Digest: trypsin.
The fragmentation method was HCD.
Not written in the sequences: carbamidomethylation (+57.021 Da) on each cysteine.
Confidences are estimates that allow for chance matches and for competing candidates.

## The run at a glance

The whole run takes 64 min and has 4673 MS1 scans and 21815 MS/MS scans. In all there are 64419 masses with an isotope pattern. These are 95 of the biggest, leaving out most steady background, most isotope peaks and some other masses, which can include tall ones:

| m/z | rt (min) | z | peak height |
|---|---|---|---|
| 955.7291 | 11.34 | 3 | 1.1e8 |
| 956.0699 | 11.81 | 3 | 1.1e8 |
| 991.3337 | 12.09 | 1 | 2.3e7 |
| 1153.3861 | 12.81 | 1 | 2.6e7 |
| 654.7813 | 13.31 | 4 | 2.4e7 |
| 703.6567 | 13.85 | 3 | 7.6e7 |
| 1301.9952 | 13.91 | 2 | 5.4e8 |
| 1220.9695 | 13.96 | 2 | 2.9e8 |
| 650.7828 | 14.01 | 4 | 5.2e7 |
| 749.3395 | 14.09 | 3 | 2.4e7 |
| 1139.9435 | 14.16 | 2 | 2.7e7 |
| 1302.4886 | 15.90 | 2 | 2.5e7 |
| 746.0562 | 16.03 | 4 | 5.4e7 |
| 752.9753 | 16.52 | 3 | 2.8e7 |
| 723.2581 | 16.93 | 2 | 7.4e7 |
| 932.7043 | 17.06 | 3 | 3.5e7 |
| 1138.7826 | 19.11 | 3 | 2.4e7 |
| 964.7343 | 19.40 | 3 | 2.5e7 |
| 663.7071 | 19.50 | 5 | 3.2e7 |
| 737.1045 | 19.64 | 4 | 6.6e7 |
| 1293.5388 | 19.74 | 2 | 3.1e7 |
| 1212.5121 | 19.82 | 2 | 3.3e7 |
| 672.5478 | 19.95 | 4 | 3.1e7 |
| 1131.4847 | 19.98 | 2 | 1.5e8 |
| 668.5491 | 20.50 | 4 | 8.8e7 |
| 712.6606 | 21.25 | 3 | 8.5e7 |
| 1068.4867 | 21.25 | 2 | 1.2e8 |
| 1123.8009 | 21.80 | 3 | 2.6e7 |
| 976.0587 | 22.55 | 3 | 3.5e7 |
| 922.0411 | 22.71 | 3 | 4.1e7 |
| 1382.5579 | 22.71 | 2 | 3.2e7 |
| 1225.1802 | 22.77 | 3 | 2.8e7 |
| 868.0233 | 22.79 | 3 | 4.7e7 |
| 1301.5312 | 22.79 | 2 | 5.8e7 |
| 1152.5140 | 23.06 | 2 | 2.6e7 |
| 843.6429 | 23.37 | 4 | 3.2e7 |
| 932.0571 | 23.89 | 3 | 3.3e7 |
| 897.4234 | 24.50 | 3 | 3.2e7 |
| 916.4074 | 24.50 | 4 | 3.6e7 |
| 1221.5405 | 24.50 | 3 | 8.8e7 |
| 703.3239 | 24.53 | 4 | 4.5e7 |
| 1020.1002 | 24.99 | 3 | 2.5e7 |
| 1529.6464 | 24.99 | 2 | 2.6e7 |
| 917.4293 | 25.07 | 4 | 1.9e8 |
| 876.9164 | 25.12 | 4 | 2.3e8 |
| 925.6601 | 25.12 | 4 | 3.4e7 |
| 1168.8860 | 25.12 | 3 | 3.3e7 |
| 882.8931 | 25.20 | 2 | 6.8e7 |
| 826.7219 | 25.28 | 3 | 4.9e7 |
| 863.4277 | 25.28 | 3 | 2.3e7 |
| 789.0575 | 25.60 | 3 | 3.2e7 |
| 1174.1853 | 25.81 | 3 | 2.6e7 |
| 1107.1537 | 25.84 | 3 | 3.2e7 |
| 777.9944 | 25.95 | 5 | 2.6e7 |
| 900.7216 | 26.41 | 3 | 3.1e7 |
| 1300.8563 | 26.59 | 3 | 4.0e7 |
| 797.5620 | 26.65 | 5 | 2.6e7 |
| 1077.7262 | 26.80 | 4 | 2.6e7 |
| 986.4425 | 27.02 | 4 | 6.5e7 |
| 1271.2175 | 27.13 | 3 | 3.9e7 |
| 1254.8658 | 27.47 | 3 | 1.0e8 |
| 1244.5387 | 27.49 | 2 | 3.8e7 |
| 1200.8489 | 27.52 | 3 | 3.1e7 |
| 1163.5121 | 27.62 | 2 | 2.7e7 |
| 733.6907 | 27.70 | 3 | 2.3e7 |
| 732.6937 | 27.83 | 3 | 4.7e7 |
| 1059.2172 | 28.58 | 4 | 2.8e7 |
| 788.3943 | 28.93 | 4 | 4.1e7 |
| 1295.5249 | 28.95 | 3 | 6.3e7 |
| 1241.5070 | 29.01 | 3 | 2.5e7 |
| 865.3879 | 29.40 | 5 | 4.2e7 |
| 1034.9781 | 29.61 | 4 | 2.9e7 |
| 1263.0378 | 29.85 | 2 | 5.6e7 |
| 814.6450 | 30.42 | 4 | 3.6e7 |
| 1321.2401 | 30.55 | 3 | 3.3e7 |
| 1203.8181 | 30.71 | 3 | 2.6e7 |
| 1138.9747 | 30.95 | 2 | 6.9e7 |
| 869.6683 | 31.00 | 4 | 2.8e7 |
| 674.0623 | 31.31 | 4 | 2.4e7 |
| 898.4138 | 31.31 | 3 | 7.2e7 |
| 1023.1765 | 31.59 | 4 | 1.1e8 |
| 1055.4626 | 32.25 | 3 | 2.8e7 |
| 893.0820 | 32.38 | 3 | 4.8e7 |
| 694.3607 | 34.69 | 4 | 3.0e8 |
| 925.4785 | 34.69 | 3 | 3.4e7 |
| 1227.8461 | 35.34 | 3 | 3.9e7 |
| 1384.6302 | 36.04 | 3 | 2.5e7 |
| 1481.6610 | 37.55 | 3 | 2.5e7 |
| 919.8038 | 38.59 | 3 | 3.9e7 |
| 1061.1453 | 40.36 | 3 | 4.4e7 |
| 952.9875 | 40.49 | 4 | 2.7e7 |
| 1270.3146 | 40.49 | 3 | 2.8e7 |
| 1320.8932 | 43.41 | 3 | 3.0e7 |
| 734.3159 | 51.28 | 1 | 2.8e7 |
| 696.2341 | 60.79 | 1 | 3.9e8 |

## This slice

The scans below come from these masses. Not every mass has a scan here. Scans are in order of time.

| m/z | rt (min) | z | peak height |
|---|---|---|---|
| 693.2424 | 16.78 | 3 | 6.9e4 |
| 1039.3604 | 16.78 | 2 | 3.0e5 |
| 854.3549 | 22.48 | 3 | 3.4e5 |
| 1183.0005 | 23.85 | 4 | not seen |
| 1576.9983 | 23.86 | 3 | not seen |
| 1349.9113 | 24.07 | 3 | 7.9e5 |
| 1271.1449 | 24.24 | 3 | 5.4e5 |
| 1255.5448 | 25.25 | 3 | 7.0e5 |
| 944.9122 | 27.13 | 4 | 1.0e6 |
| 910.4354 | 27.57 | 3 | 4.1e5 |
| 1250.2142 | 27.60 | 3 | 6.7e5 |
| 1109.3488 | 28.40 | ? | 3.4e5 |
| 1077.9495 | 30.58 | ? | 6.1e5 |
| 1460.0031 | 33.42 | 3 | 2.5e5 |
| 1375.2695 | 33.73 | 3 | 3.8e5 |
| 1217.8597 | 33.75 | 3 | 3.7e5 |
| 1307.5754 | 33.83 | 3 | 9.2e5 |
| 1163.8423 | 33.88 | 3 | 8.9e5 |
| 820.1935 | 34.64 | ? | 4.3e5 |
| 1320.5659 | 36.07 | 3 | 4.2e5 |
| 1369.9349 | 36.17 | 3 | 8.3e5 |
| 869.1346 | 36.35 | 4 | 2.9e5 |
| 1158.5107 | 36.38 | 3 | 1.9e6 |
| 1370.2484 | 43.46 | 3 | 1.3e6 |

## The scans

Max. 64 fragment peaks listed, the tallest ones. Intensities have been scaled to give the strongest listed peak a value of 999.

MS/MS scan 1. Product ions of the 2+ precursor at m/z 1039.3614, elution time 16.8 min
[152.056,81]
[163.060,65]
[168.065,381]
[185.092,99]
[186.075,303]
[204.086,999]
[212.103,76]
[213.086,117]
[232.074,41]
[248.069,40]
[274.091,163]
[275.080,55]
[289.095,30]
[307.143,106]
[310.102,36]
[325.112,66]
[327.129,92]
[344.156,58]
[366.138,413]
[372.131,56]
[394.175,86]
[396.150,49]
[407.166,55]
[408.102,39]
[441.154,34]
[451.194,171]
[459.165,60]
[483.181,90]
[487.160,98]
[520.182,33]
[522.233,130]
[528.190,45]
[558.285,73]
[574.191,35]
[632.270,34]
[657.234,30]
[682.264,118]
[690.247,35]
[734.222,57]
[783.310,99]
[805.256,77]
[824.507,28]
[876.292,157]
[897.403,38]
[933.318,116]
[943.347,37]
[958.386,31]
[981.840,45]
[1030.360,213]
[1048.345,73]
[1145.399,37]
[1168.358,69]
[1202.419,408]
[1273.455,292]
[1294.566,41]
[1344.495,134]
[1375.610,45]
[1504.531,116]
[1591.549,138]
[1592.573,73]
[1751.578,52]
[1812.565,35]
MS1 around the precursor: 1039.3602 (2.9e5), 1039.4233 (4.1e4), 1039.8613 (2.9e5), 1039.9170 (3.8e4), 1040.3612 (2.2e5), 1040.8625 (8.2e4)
Peak assignments:
185.092 a2
212.103 int. PN
213.086 b2
232.074 int. CA
248.069 int. CS
275.080 int. NC
289.095 int. CAG
307.143 y2
310.102 b3-NH3
327.129 b3
372.131 int. PNC
394.175 y3
408.102 int. CSC
451.194 y4
459.165 a4
487.160 b4
522.233 y5
574.191 b5
682.264 y6
734.222 b6
783.310 y7
805.256 b7
876.292 b8
933.318 b9
943.347 y8
981.840 y18²⁺
1048.345 b10
1145.399 y10
1202.419 y11
1273.455 y12
1344.495 y13
1504.531 y14
1591.549 y15
1751.578 y16
Match: DPNCSCAAGDSCTCAGSCK, confident

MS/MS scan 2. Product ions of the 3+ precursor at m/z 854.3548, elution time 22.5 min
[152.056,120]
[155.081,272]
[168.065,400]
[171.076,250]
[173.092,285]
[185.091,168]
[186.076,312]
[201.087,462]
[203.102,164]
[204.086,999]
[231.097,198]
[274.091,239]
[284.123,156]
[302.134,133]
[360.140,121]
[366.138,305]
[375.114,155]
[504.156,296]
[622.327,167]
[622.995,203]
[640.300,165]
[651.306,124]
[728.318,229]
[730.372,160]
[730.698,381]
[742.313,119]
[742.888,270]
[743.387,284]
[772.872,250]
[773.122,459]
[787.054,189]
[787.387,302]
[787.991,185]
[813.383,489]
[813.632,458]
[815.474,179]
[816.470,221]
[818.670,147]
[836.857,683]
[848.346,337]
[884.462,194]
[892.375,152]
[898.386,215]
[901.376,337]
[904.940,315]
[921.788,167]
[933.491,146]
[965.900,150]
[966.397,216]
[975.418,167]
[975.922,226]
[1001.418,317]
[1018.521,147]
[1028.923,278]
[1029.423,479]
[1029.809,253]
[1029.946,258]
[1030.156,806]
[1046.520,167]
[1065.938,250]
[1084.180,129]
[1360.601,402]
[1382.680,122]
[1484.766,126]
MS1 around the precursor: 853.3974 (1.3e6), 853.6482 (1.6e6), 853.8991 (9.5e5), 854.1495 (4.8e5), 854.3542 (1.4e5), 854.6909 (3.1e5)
Peak assignments:
173.092 a2
201.087 b2
284.123 b3-H2O
302.134 b3
651.306 y6
836.857 y15²⁺
848.346 prec-H2O³⁺
892.375 y16-H2O²⁺
901.376 y16²⁺
965.900 y17²⁺
966.397 y17²⁺ M+1
1001.418 y18²⁺
1065.938 y19²⁺
Match: AETEEAEEPEEDGEEHVCVSASK, fairly confident

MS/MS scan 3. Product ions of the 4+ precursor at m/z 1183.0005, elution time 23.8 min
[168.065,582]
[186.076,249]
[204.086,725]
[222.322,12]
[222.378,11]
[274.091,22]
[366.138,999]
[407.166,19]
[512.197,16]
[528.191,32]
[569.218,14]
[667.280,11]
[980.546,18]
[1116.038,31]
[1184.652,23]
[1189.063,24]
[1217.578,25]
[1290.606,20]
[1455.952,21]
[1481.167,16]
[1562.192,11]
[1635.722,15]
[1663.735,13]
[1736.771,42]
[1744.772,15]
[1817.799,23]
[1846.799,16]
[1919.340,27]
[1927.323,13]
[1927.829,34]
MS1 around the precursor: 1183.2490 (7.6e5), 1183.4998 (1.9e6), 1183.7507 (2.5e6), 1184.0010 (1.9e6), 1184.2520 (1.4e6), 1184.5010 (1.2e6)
Peak assignments: nothing assigned
Match: no peptide assigned

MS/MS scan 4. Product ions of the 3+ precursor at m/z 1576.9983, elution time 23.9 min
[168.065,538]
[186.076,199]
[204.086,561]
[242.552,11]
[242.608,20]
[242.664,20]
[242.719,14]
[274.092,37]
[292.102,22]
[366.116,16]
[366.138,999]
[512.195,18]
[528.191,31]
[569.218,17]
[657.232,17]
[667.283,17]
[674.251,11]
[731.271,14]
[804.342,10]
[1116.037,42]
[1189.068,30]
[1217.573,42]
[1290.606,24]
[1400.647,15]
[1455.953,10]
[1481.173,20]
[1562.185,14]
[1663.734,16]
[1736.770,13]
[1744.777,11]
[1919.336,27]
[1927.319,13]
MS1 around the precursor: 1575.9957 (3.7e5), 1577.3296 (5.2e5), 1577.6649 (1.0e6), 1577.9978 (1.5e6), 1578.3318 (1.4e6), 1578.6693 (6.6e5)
Peak assignments: nothing assigned
Match: no peptide assigned

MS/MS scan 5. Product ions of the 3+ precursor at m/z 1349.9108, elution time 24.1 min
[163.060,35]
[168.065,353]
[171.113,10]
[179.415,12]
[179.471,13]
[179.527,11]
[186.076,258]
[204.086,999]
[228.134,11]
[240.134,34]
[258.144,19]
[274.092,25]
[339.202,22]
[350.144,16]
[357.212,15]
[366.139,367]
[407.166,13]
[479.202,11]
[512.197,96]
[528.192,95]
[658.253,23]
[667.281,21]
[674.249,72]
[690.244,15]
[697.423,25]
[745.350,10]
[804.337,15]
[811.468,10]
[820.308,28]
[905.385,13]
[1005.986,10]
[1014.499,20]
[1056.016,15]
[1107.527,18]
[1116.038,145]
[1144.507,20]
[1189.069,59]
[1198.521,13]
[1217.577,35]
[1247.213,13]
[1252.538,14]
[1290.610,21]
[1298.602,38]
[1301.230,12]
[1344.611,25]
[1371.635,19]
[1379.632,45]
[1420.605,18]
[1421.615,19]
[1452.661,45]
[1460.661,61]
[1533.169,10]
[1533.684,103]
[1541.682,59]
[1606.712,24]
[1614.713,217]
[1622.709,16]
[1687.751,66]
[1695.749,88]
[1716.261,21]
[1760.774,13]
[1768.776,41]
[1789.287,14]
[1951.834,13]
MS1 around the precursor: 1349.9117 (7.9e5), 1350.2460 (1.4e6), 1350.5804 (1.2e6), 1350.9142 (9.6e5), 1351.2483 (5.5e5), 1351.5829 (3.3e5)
Peak assignments:
168.065 oxonium HexNAc-2H2O
171.113 b2
186.076 oxonium HexNAc-H2O
204.086 oxonium HexNAc
228.134 int. IN
240.134 b3-H2O
258.144 b3
339.202 b4-H2O
357.212 b4
366.139 oxonium HexHexNAc
479.202 y4
512.197 oxonium HexHexNAcFuc
528.192 oxonium Hex2HexNAc
667.281 y6
697.423 b7
804.337 y7
811.468 b8
905.385 y8
1014.499 Y0²⁺
1116.038 Y1²⁺
1189.069 Y1+Fuc²⁺
1217.577 Y2²⁺
1290.610 Y2+Fuc²⁺
1298.602 Y3²⁺
1379.632 Y4²⁺
1460.661 Y5²⁺
1541.682 y14-NH3
Match: VASVININPNTTHSTGSCR carrying about 2020 Da of N-glycan of unsettled composition, fairly confident

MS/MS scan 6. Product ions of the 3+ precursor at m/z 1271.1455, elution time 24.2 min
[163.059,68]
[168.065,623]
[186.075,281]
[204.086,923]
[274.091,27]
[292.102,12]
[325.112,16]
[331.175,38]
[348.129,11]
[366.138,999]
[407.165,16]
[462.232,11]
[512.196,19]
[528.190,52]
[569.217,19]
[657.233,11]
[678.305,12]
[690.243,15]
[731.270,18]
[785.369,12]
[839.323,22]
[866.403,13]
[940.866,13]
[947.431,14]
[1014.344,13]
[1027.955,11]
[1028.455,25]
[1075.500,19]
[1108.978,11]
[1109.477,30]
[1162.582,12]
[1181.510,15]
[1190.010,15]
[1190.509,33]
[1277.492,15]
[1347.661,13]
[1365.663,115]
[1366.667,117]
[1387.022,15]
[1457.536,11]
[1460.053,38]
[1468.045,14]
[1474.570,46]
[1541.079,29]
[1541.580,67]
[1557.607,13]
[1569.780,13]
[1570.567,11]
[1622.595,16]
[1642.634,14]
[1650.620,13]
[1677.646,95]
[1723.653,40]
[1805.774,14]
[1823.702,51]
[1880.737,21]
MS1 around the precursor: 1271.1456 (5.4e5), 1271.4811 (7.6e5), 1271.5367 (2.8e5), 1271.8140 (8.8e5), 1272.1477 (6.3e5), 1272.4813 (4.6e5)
Peak assignments: nothing assigned
Match: unknown

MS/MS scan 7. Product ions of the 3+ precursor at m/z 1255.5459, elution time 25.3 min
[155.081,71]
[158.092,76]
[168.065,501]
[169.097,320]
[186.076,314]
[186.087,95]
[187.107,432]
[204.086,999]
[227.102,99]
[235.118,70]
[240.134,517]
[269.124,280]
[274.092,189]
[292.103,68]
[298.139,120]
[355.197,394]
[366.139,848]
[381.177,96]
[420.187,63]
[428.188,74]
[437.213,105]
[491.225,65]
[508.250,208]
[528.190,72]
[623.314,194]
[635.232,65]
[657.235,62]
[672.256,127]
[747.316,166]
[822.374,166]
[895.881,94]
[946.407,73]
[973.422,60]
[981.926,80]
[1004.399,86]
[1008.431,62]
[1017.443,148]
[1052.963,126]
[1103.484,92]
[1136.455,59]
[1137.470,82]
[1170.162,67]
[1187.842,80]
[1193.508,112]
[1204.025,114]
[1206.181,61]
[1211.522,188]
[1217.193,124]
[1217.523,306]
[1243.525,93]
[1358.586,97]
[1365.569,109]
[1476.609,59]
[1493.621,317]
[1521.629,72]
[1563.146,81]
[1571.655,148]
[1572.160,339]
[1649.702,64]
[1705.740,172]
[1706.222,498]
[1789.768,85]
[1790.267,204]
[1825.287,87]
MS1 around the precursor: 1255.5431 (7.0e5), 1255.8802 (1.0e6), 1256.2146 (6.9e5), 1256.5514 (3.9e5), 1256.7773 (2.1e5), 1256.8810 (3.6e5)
Peak assignments:
158.092 a2
169.097 y2-H2O
186.087 b2
187.107 y2
240.134 y3-H2O
269.124 int. PGN
298.139 int. PEA
355.197 y4
428.188 b5
437.213 int. PGNPA
508.250 int. PGNPAA
623.314 y7
635.232 int. PSSM[+15.9949]TD
672.256 b7
747.316 b14²⁺
895.881 b17²⁺
946.407 b18²⁺
981.926 b19²⁺
1008.431 b20-H2O²⁺
1017.443 b20²⁺
1052.963 b21²⁺
1103.484 b22²⁺
1136.455 b11
1204.025 b24²⁺
1217.523 y37³⁺
1243.525 y13-H2O
1358.586 y14
1365.569 b13
1476.609 b14-NH3
1493.621 b14
1563.146 b31-NH3²⁺
1571.655 b31²⁺
1572.160 b31²⁺ M+1
1789.768 b36²⁺
1790.267 y36²⁺
1825.287 b37²⁺
Match: NAGNAEDPHTETQQPEATAAATSNPSSM[+15.9949]TDTPGNPAAP, fairly confident

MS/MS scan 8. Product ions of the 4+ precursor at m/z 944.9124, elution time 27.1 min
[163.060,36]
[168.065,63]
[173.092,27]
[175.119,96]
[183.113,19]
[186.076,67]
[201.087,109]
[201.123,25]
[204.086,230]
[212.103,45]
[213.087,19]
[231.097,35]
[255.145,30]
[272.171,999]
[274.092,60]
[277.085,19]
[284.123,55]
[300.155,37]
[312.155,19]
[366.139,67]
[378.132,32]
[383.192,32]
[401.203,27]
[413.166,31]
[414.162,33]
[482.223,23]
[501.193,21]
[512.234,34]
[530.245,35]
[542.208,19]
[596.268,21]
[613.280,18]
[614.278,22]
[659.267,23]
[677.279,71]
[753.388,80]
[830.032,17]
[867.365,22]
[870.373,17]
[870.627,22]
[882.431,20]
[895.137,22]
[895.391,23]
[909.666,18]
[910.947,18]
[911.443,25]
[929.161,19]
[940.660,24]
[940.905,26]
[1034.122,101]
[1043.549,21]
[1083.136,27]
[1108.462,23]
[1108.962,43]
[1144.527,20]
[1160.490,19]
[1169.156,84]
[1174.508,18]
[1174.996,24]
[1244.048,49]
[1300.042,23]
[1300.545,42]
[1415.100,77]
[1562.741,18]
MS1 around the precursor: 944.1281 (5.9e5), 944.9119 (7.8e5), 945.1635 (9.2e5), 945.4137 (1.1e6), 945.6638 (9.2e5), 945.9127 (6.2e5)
Peak assignments:
173.092 a2
175.119 y1
183.113 int. VT-H2O
201.087 b2
201.123 int. VT
212.103 int. PN
213.087 int. DP
231.097 int. TE
255.145 y2-NH3
272.171 y2
277.085 int. EM[+15.9949]
284.123 int. PAD
300.155 b3
378.132 int. TEM[+15.9949]
383.192 b4-H2O
401.203 b4
413.166 int. PEDA
414.162 int. PNSD
482.223 int. PTPAD
501.193 int. PNSDS
512.234 b5-H2O
530.245 b5
542.208 int. PEDAE
613.280 b6-CH4SO
614.278 int. PNSDSL
659.267 b6-H2O
677.279 b6
753.388 y7
870.373 b8-H2O
882.431 y8
940.660 prec-NH3⁴⁺
940.905 prec-NH3⁴⁺ M+1
1034.122 y29³⁺
1083.136 y30³⁺
1169.156 b33³⁺
1244.048 y23²⁺
Match: AEVTEM[+15.9949]PNSDSLPEDAEVHCDSAAVSHEPTPADPR, fairly confident

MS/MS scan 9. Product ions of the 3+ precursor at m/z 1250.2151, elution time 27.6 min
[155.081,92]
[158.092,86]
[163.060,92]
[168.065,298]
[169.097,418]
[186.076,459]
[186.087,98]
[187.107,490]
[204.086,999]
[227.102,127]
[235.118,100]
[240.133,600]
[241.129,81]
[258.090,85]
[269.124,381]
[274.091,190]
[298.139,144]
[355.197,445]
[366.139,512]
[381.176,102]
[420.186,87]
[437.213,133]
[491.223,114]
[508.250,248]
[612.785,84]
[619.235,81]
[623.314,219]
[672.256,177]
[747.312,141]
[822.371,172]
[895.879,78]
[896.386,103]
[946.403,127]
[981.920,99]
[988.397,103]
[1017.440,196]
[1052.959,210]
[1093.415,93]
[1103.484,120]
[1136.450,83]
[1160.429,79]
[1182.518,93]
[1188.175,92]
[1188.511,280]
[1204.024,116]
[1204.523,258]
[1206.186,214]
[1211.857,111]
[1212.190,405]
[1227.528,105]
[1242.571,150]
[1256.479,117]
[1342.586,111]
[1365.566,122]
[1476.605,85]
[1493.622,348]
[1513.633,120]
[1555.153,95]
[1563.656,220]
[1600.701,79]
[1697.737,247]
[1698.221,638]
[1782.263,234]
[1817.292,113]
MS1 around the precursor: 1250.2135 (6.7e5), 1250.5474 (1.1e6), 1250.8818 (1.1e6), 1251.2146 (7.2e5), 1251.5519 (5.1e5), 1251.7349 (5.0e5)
Against scan 7, this peptide measures about 15.99 Da lighter. The peaks in common include that scan's b19²⁺, b20²⁺, b21²⁺, b22²⁺, b24²⁺, y2, y4 and y7. Moved by the same mass, divided by the ion's charge: that scan's b31²⁺ to 1563.656, b37²⁺ to 1817.292, y14 to 1342.586, y36²⁺ to 1782.263, y37³⁺ to 1212.190.
Peak assignments:
158.092 a2
169.097 y2-H2O
186.087 b2
187.107 y2
240.133 y3-H2O
269.124 int. PGN
298.139 int. PEA
355.197 y4
437.213 int. PGNPA
508.250 int. PGNPAA
619.235 int. PSSMTD
623.314 y7
672.256 b7
747.312 b14²⁺
822.371 y9-NH3
895.879 b17²⁺
896.386 b17²⁺ M+1
946.403 b18²⁺
981.920 b19²⁺
1017.440 b20²⁺
1052.959 b21²⁺
1103.484 b22²⁺
1136.450 b11
1188.511 y36³⁺
1204.024 b24²⁺
1204.523 b24²⁺ M+1
1212.190 y37³⁺
1227.528 y13-H2O
1342.586 y14
1365.566 b13
1476.605 b14-NH3
1493.622 b14
1555.153 b31-NH3²⁺
1563.656 b31²⁺
1782.263 y36²⁺
1817.292 b37²⁺
Match: NAGNAEDPHTETQQPEATAAATSNPSSMTDTPGNPAAP, fairly confident

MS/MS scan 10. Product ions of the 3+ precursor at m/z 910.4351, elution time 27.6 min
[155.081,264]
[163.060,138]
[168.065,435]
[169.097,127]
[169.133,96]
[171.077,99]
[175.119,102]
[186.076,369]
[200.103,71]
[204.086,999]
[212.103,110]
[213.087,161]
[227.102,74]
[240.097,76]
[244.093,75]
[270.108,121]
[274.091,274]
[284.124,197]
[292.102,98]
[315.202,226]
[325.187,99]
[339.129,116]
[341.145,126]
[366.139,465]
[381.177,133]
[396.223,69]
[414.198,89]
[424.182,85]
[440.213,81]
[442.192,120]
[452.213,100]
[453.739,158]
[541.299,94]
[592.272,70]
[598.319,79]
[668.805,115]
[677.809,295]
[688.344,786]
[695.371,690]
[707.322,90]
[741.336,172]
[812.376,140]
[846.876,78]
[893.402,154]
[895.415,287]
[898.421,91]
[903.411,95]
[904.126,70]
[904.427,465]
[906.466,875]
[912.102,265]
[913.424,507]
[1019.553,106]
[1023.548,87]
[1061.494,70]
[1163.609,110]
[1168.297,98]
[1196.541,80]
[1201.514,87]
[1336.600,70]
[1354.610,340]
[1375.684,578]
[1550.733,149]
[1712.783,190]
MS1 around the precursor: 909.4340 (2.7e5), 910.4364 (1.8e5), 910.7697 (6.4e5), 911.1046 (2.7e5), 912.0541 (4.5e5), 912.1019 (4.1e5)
Peak assignments:
155.081 int. PG
169.097 b2
212.103 int. PN
213.087 int. PD
227.102 int. PE
244.093 int. QD
270.108 int. PDG
284.124 int. PGE
315.202 y3
325.187 int. PVQ
341.145 int. PGEG
381.177 int. PGPE
396.223 b4
440.213 int. PVQD
442.192 int. PGEGT
453.739 y9²⁺
541.299 y5
592.272 int. PNPGPE
598.319 y6
688.344 y14²⁺
695.371 y7
741.336 b7
812.376 b8
895.415 b9-H2O
904.427 prec-H2O³⁺
906.466 y9
913.424 b9
1019.553 y10
1163.609 y12
1196.541 b12
1336.600 b14-H2O
1354.610 b14
1375.684 y14
Match: APVQDTEATPGEGTPDGSLPNPGPEPAK, confident

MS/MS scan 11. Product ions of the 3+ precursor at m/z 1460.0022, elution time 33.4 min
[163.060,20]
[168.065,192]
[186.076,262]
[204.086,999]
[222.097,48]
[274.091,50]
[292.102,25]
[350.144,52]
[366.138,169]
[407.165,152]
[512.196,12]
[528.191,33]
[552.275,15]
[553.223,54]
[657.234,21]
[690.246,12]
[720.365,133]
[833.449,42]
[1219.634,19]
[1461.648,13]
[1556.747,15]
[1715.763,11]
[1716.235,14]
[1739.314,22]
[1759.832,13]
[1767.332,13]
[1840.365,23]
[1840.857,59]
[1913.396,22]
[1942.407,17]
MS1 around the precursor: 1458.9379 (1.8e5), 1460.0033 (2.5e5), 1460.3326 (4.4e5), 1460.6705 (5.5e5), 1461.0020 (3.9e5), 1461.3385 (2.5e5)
Peak assignments: nothing assigned
Match: not identified

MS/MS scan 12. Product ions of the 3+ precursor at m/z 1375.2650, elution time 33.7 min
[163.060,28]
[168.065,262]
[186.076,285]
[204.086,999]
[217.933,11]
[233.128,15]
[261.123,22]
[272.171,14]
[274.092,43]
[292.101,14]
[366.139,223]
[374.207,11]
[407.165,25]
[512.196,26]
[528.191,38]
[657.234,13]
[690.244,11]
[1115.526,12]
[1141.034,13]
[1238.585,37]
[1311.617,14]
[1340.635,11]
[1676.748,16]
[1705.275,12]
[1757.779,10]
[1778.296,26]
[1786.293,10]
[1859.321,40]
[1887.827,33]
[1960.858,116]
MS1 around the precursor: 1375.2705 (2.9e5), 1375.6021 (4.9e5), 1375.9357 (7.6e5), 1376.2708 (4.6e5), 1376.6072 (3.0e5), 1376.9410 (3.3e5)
Peak assignments: nothing assigned
Match: unidentified

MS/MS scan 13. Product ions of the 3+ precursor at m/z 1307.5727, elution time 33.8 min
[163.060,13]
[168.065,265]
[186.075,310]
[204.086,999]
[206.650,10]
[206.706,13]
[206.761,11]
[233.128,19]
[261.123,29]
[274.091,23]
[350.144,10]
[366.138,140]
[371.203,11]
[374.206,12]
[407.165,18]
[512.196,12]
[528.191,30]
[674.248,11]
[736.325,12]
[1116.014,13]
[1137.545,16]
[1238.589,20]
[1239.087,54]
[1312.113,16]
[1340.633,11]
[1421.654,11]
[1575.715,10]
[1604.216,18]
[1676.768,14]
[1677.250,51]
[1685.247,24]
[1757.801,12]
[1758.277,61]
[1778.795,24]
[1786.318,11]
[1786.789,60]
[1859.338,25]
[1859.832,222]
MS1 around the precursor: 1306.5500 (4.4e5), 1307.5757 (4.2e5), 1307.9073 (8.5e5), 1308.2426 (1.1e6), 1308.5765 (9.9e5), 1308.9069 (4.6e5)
Peak assignments: nothing assigned
Match: no confident match

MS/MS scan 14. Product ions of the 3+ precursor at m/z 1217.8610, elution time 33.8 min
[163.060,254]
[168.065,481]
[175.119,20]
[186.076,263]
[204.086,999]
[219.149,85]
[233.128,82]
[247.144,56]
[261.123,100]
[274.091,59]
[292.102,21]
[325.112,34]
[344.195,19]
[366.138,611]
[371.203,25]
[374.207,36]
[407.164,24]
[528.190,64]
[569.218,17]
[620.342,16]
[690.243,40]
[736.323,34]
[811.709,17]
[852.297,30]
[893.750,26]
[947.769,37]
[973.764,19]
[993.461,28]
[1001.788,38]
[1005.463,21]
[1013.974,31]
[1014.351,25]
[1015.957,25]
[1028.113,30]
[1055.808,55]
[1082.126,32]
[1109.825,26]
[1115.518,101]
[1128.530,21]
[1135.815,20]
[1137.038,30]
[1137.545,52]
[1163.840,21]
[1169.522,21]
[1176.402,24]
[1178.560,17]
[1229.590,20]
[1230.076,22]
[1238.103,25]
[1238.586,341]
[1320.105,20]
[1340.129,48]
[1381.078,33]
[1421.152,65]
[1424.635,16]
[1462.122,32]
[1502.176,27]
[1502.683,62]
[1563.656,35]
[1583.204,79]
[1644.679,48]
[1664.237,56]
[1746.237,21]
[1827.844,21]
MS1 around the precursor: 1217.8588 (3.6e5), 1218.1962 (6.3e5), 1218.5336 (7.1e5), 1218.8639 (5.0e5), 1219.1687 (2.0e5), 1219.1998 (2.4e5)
Peak assignments:
168.065 oxonium HexNAc-2H2O
186.076 oxonium HexNAc-H2O
204.086 oxonium HexNAc
219.149 a2
233.128 int. PY-CO
247.144 b2
261.123 int. PY
344.195 b3
366.138 oxonium HexHexNAc
371.203 y3
374.207 int. PYI
528.190 oxonium Hex2HexNAc
620.342 b5
736.323 y6
893.750 Y2³⁺
947.769 Y3³⁺
993.461 y9
1001.788 Y4³⁺
1005.463 y18-NH3²⁺
1013.974 y18²⁺
1055.808 Y5³⁺
1137.038 Y0²⁺
1137.545 Y0²⁺ M+1
1238.586 Y1²⁺
1340.129 Y2²⁺
1421.152 Y3²⁺
1502.176 Y4²⁺
1502.683 Y4²⁺ M+1
1583.204 Y5²⁺
Match: VFPYISVM[+15.9949]VNNGSLSYDHSK, glycosylated (about 1378 Da of glycan, composition uncertain), fairly confident

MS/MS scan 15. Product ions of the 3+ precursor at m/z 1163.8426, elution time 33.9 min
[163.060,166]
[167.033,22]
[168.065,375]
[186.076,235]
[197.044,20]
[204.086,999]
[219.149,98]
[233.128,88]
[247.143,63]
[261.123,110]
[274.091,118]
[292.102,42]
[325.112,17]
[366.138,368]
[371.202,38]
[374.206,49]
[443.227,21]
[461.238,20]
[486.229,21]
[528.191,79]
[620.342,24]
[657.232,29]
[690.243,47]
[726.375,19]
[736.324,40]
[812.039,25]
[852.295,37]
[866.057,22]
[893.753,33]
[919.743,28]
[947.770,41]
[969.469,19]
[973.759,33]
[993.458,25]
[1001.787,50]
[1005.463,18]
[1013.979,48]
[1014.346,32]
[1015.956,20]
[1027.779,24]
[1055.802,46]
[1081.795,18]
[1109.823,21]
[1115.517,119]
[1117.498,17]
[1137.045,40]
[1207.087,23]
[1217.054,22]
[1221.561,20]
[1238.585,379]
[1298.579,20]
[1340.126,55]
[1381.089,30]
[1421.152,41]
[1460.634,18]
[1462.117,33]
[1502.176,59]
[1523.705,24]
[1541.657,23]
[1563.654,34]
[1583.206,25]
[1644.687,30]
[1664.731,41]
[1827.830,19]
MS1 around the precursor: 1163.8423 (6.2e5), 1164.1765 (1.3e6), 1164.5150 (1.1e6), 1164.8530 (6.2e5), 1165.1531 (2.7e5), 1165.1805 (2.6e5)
Peak assignments:
168.065 oxonium HexNAc-2H2O
186.076 oxonium HexNAc-H2O
204.086 oxonium HexNAc
219.149 a2
233.128 int. PY-CO
247.143 b2
261.123 int. PY
366.138 oxonium HexHexNAc
371.202 y3
374.206 int. PYI
461.238 int. PYIS
486.229 y4
528.191 oxonium Hex2HexNAc
620.342 b5
736.324 y6
893.753 Y2³⁺
947.770 Y3³⁺
993.458 y9
1001.787 Y4³⁺
1005.463 y18-NH3²⁺
1013.979 y18²⁺
1055.802 Y5³⁺
1137.045 Y0²⁺
1238.585 Y1²⁺
1340.126 Y2²⁺
1421.152 Y3²⁺
1502.176 Y4²⁺
1583.206 Y5²⁺
Match: VFPYISVM[+15.9949]VNNGSLSYDHSK carrying about 1216 Da of N-glycan of unsettled composition, fairly confident

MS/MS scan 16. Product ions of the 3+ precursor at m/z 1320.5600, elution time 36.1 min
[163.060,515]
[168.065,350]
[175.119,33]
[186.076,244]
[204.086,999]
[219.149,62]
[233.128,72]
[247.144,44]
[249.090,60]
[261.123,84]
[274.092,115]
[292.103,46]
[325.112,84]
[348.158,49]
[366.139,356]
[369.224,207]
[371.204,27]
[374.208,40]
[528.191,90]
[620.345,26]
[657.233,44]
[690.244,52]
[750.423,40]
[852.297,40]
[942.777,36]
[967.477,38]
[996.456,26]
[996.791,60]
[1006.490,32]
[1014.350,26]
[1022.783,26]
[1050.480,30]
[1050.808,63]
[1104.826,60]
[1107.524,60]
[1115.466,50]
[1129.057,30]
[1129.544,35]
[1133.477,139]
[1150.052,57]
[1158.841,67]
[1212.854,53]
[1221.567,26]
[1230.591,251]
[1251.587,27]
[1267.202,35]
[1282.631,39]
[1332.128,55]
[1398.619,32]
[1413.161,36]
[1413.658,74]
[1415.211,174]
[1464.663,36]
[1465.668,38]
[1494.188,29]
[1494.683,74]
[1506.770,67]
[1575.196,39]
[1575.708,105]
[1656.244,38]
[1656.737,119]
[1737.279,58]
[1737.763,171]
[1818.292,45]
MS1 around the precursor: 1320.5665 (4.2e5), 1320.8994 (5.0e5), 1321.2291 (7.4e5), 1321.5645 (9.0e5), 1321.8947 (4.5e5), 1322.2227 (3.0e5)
Peak assignments:
168.065 oxonium HexNAc-2H2O
186.076 oxonium HexNAc-H2O
204.086 oxonium HexNAc
219.149 a2
233.128 int. PY-CO
247.144 b2
261.123 int. PY
366.139 oxonium HexHexNAc
371.204 y3
374.208 int. PYI
528.191 oxonium Hex2HexNAc
620.345 b5
996.456 Y4³⁺
996.791 Y4³⁺ M+1
1050.480 Y5³⁺
1050.808 Y5³⁺ M+1
1129.057 Y0²⁺
1230.591 Y1²⁺
1332.128 Y2²⁺
1413.161 Y3²⁺
1413.658 Y3²⁺ M+1
1494.188 Y4²⁺
1494.683 Y4²⁺ M+1
Match: VFPYISVMVNNGSLSYDHSK with an N-glycan of about 1703 Da, composition not settled, fairly confident

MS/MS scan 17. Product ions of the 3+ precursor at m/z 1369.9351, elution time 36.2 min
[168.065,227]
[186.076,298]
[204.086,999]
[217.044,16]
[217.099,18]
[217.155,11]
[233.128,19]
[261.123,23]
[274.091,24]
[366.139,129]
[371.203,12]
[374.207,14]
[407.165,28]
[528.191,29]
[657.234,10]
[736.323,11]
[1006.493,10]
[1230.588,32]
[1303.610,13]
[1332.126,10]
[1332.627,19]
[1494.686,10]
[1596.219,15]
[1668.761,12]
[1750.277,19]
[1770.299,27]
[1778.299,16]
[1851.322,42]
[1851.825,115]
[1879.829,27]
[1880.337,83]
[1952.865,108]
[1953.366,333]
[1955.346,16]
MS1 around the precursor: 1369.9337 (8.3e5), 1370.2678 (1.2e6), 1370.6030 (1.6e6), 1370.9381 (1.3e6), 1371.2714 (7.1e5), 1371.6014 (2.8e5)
Peak assignments: nothing assigned
Match: not identified

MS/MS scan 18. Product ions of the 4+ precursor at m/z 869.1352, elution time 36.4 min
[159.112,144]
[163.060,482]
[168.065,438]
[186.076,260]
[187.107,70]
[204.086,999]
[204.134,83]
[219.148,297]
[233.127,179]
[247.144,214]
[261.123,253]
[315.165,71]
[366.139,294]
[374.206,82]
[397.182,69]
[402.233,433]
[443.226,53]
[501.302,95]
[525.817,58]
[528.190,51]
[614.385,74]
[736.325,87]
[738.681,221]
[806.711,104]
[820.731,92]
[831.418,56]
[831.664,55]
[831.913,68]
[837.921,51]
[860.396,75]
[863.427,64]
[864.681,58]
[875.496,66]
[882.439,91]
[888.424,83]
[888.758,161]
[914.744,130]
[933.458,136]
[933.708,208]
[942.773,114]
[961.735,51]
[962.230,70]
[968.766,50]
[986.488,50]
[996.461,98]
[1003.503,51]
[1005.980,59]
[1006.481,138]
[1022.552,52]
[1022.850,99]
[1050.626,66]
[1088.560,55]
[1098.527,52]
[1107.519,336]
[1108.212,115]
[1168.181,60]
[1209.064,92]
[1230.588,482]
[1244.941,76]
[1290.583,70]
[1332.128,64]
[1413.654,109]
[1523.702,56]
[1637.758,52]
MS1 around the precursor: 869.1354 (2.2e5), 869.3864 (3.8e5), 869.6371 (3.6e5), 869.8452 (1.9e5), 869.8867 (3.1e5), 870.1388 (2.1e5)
Peak assignments:
159.112 int. SV-CO
168.065 oxonium HexNAc-2H2O
186.076 oxonium HexNAc-H2O
187.107 int. SV
204.086 oxonium HexNAc
219.148 a2
233.127 int. PY-CO
247.144 b2
261.123 int. PY
366.139 oxonium HexHexNAc
374.206 int. PYI
528.190 oxonium Hex2HexNAc
736.325 y6
820.731 Y1³⁺
888.424 Y2³⁺
888.758 Y2³⁺ M+1
996.461 Y4³⁺
1005.980 y18²⁺
1006.481 y18²⁺ M+1
1230.588 Y1²⁺
1332.128 Y2²⁺
1637.758 y15
Match: VFPYISVMVNN[+1216.4229]GSLSYDHSK, fairly confident

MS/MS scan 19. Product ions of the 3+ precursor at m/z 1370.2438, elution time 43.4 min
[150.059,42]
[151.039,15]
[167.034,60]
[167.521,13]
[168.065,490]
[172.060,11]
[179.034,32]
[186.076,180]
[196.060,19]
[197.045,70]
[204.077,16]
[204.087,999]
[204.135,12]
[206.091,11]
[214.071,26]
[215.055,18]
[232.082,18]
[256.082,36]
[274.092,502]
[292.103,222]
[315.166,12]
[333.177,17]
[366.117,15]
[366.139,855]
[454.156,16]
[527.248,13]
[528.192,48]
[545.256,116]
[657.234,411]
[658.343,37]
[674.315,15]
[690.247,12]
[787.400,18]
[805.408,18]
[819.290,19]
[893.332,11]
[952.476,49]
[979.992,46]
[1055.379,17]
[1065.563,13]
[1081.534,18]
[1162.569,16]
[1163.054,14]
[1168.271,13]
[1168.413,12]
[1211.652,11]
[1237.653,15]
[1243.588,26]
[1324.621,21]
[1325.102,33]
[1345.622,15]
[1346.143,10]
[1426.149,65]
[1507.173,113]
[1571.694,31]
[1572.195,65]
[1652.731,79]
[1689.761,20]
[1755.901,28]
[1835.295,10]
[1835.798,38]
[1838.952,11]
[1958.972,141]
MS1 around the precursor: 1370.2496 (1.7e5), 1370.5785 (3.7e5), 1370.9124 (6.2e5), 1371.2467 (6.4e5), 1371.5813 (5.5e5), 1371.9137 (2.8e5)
Peak assignments:
168.065 oxonium HexNAc-2H2O
186.076 oxonium HexNAc-H2O
204.087 oxonium HexNAc
204.135 y2
315.166 y3-H2O
333.177 y3
366.139 oxonium HexHexNAc
527.248 y5-H2O
528.192 oxonium Hex2HexNAc
545.256 y5
658.343 y6
674.315 b7-NH3
787.400 b8-NH3
805.408 y7
952.476 y8
979.992 Y1²⁺
1065.563 y9
1081.534 b10-NH3
1162.569 Y3²⁺
1211.652 b11
1237.653 y11
1243.588 Y4²⁺
1324.621 Y5²⁺
1755.901 Y0
1958.972 Y1
Match: YLGNATAIFFLPDEGK carrying about 2353 Da of N-glycan of unsettled composition, fairly confident

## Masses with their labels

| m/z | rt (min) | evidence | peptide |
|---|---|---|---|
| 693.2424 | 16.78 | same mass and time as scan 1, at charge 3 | DPNCSCAAGDSCTCAGSCK |
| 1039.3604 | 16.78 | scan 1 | DPNCSCAAGDSCTCAGSCK |
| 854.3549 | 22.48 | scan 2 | AETEEAEEPEEDGEEHVCVSASK |
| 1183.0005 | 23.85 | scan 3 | unlabelled |
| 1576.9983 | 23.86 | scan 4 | unlabelled |
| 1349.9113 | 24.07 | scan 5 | VASVININPNTTHSTGSCR plus an N-glycan near 2020 Da; its composition is open |
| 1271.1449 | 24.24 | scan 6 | unlabelled |
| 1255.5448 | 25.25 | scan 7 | NAGNAEDPHTETQQPEATAAATSNPSSM[+15.9949]TDTPGNPAAP |
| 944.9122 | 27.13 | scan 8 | AEVTEM[+15.9949]PNSDSLPEDAEVHCDSAAVSHEPTPADPR |
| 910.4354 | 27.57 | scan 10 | APVQDTEATPGEGTPDGSLPNPGPEPAK |
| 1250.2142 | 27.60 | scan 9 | NAGNAEDPHTETQQPEATAAATSNPSSMTDTPGNPAAP |
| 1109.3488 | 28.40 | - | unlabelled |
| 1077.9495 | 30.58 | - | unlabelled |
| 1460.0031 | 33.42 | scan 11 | unlabelled |
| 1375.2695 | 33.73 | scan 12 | unlabelled |
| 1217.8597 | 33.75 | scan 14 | VFPYISVM[+15.9949]VNNGSLSYDHSK with an N-glycan of about 1378 Da, composition not settled |
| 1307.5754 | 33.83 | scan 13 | unlabelled |
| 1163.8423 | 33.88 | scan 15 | VFPYISVM[+15.9949]VNNGSLSYDHSK plus an N-glycan near 1216 Da; its composition is open |
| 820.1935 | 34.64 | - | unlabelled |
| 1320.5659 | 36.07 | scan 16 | VFPYISVMVNNGSLSYDHSK with an N-glycan of about 1703 Da, composition not settled |
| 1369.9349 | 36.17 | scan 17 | unlabelled |
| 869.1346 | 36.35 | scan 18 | VFPYISVMVNN[+1216.4229]GSLSYDHSK |
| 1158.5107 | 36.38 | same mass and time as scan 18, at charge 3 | VFPYISVMVNN[+1216.4229]GSLSYDHSK |
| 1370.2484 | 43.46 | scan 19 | YLGNATAIFFLPDEGK plus an N-glycan near 2353 Da; its composition is open |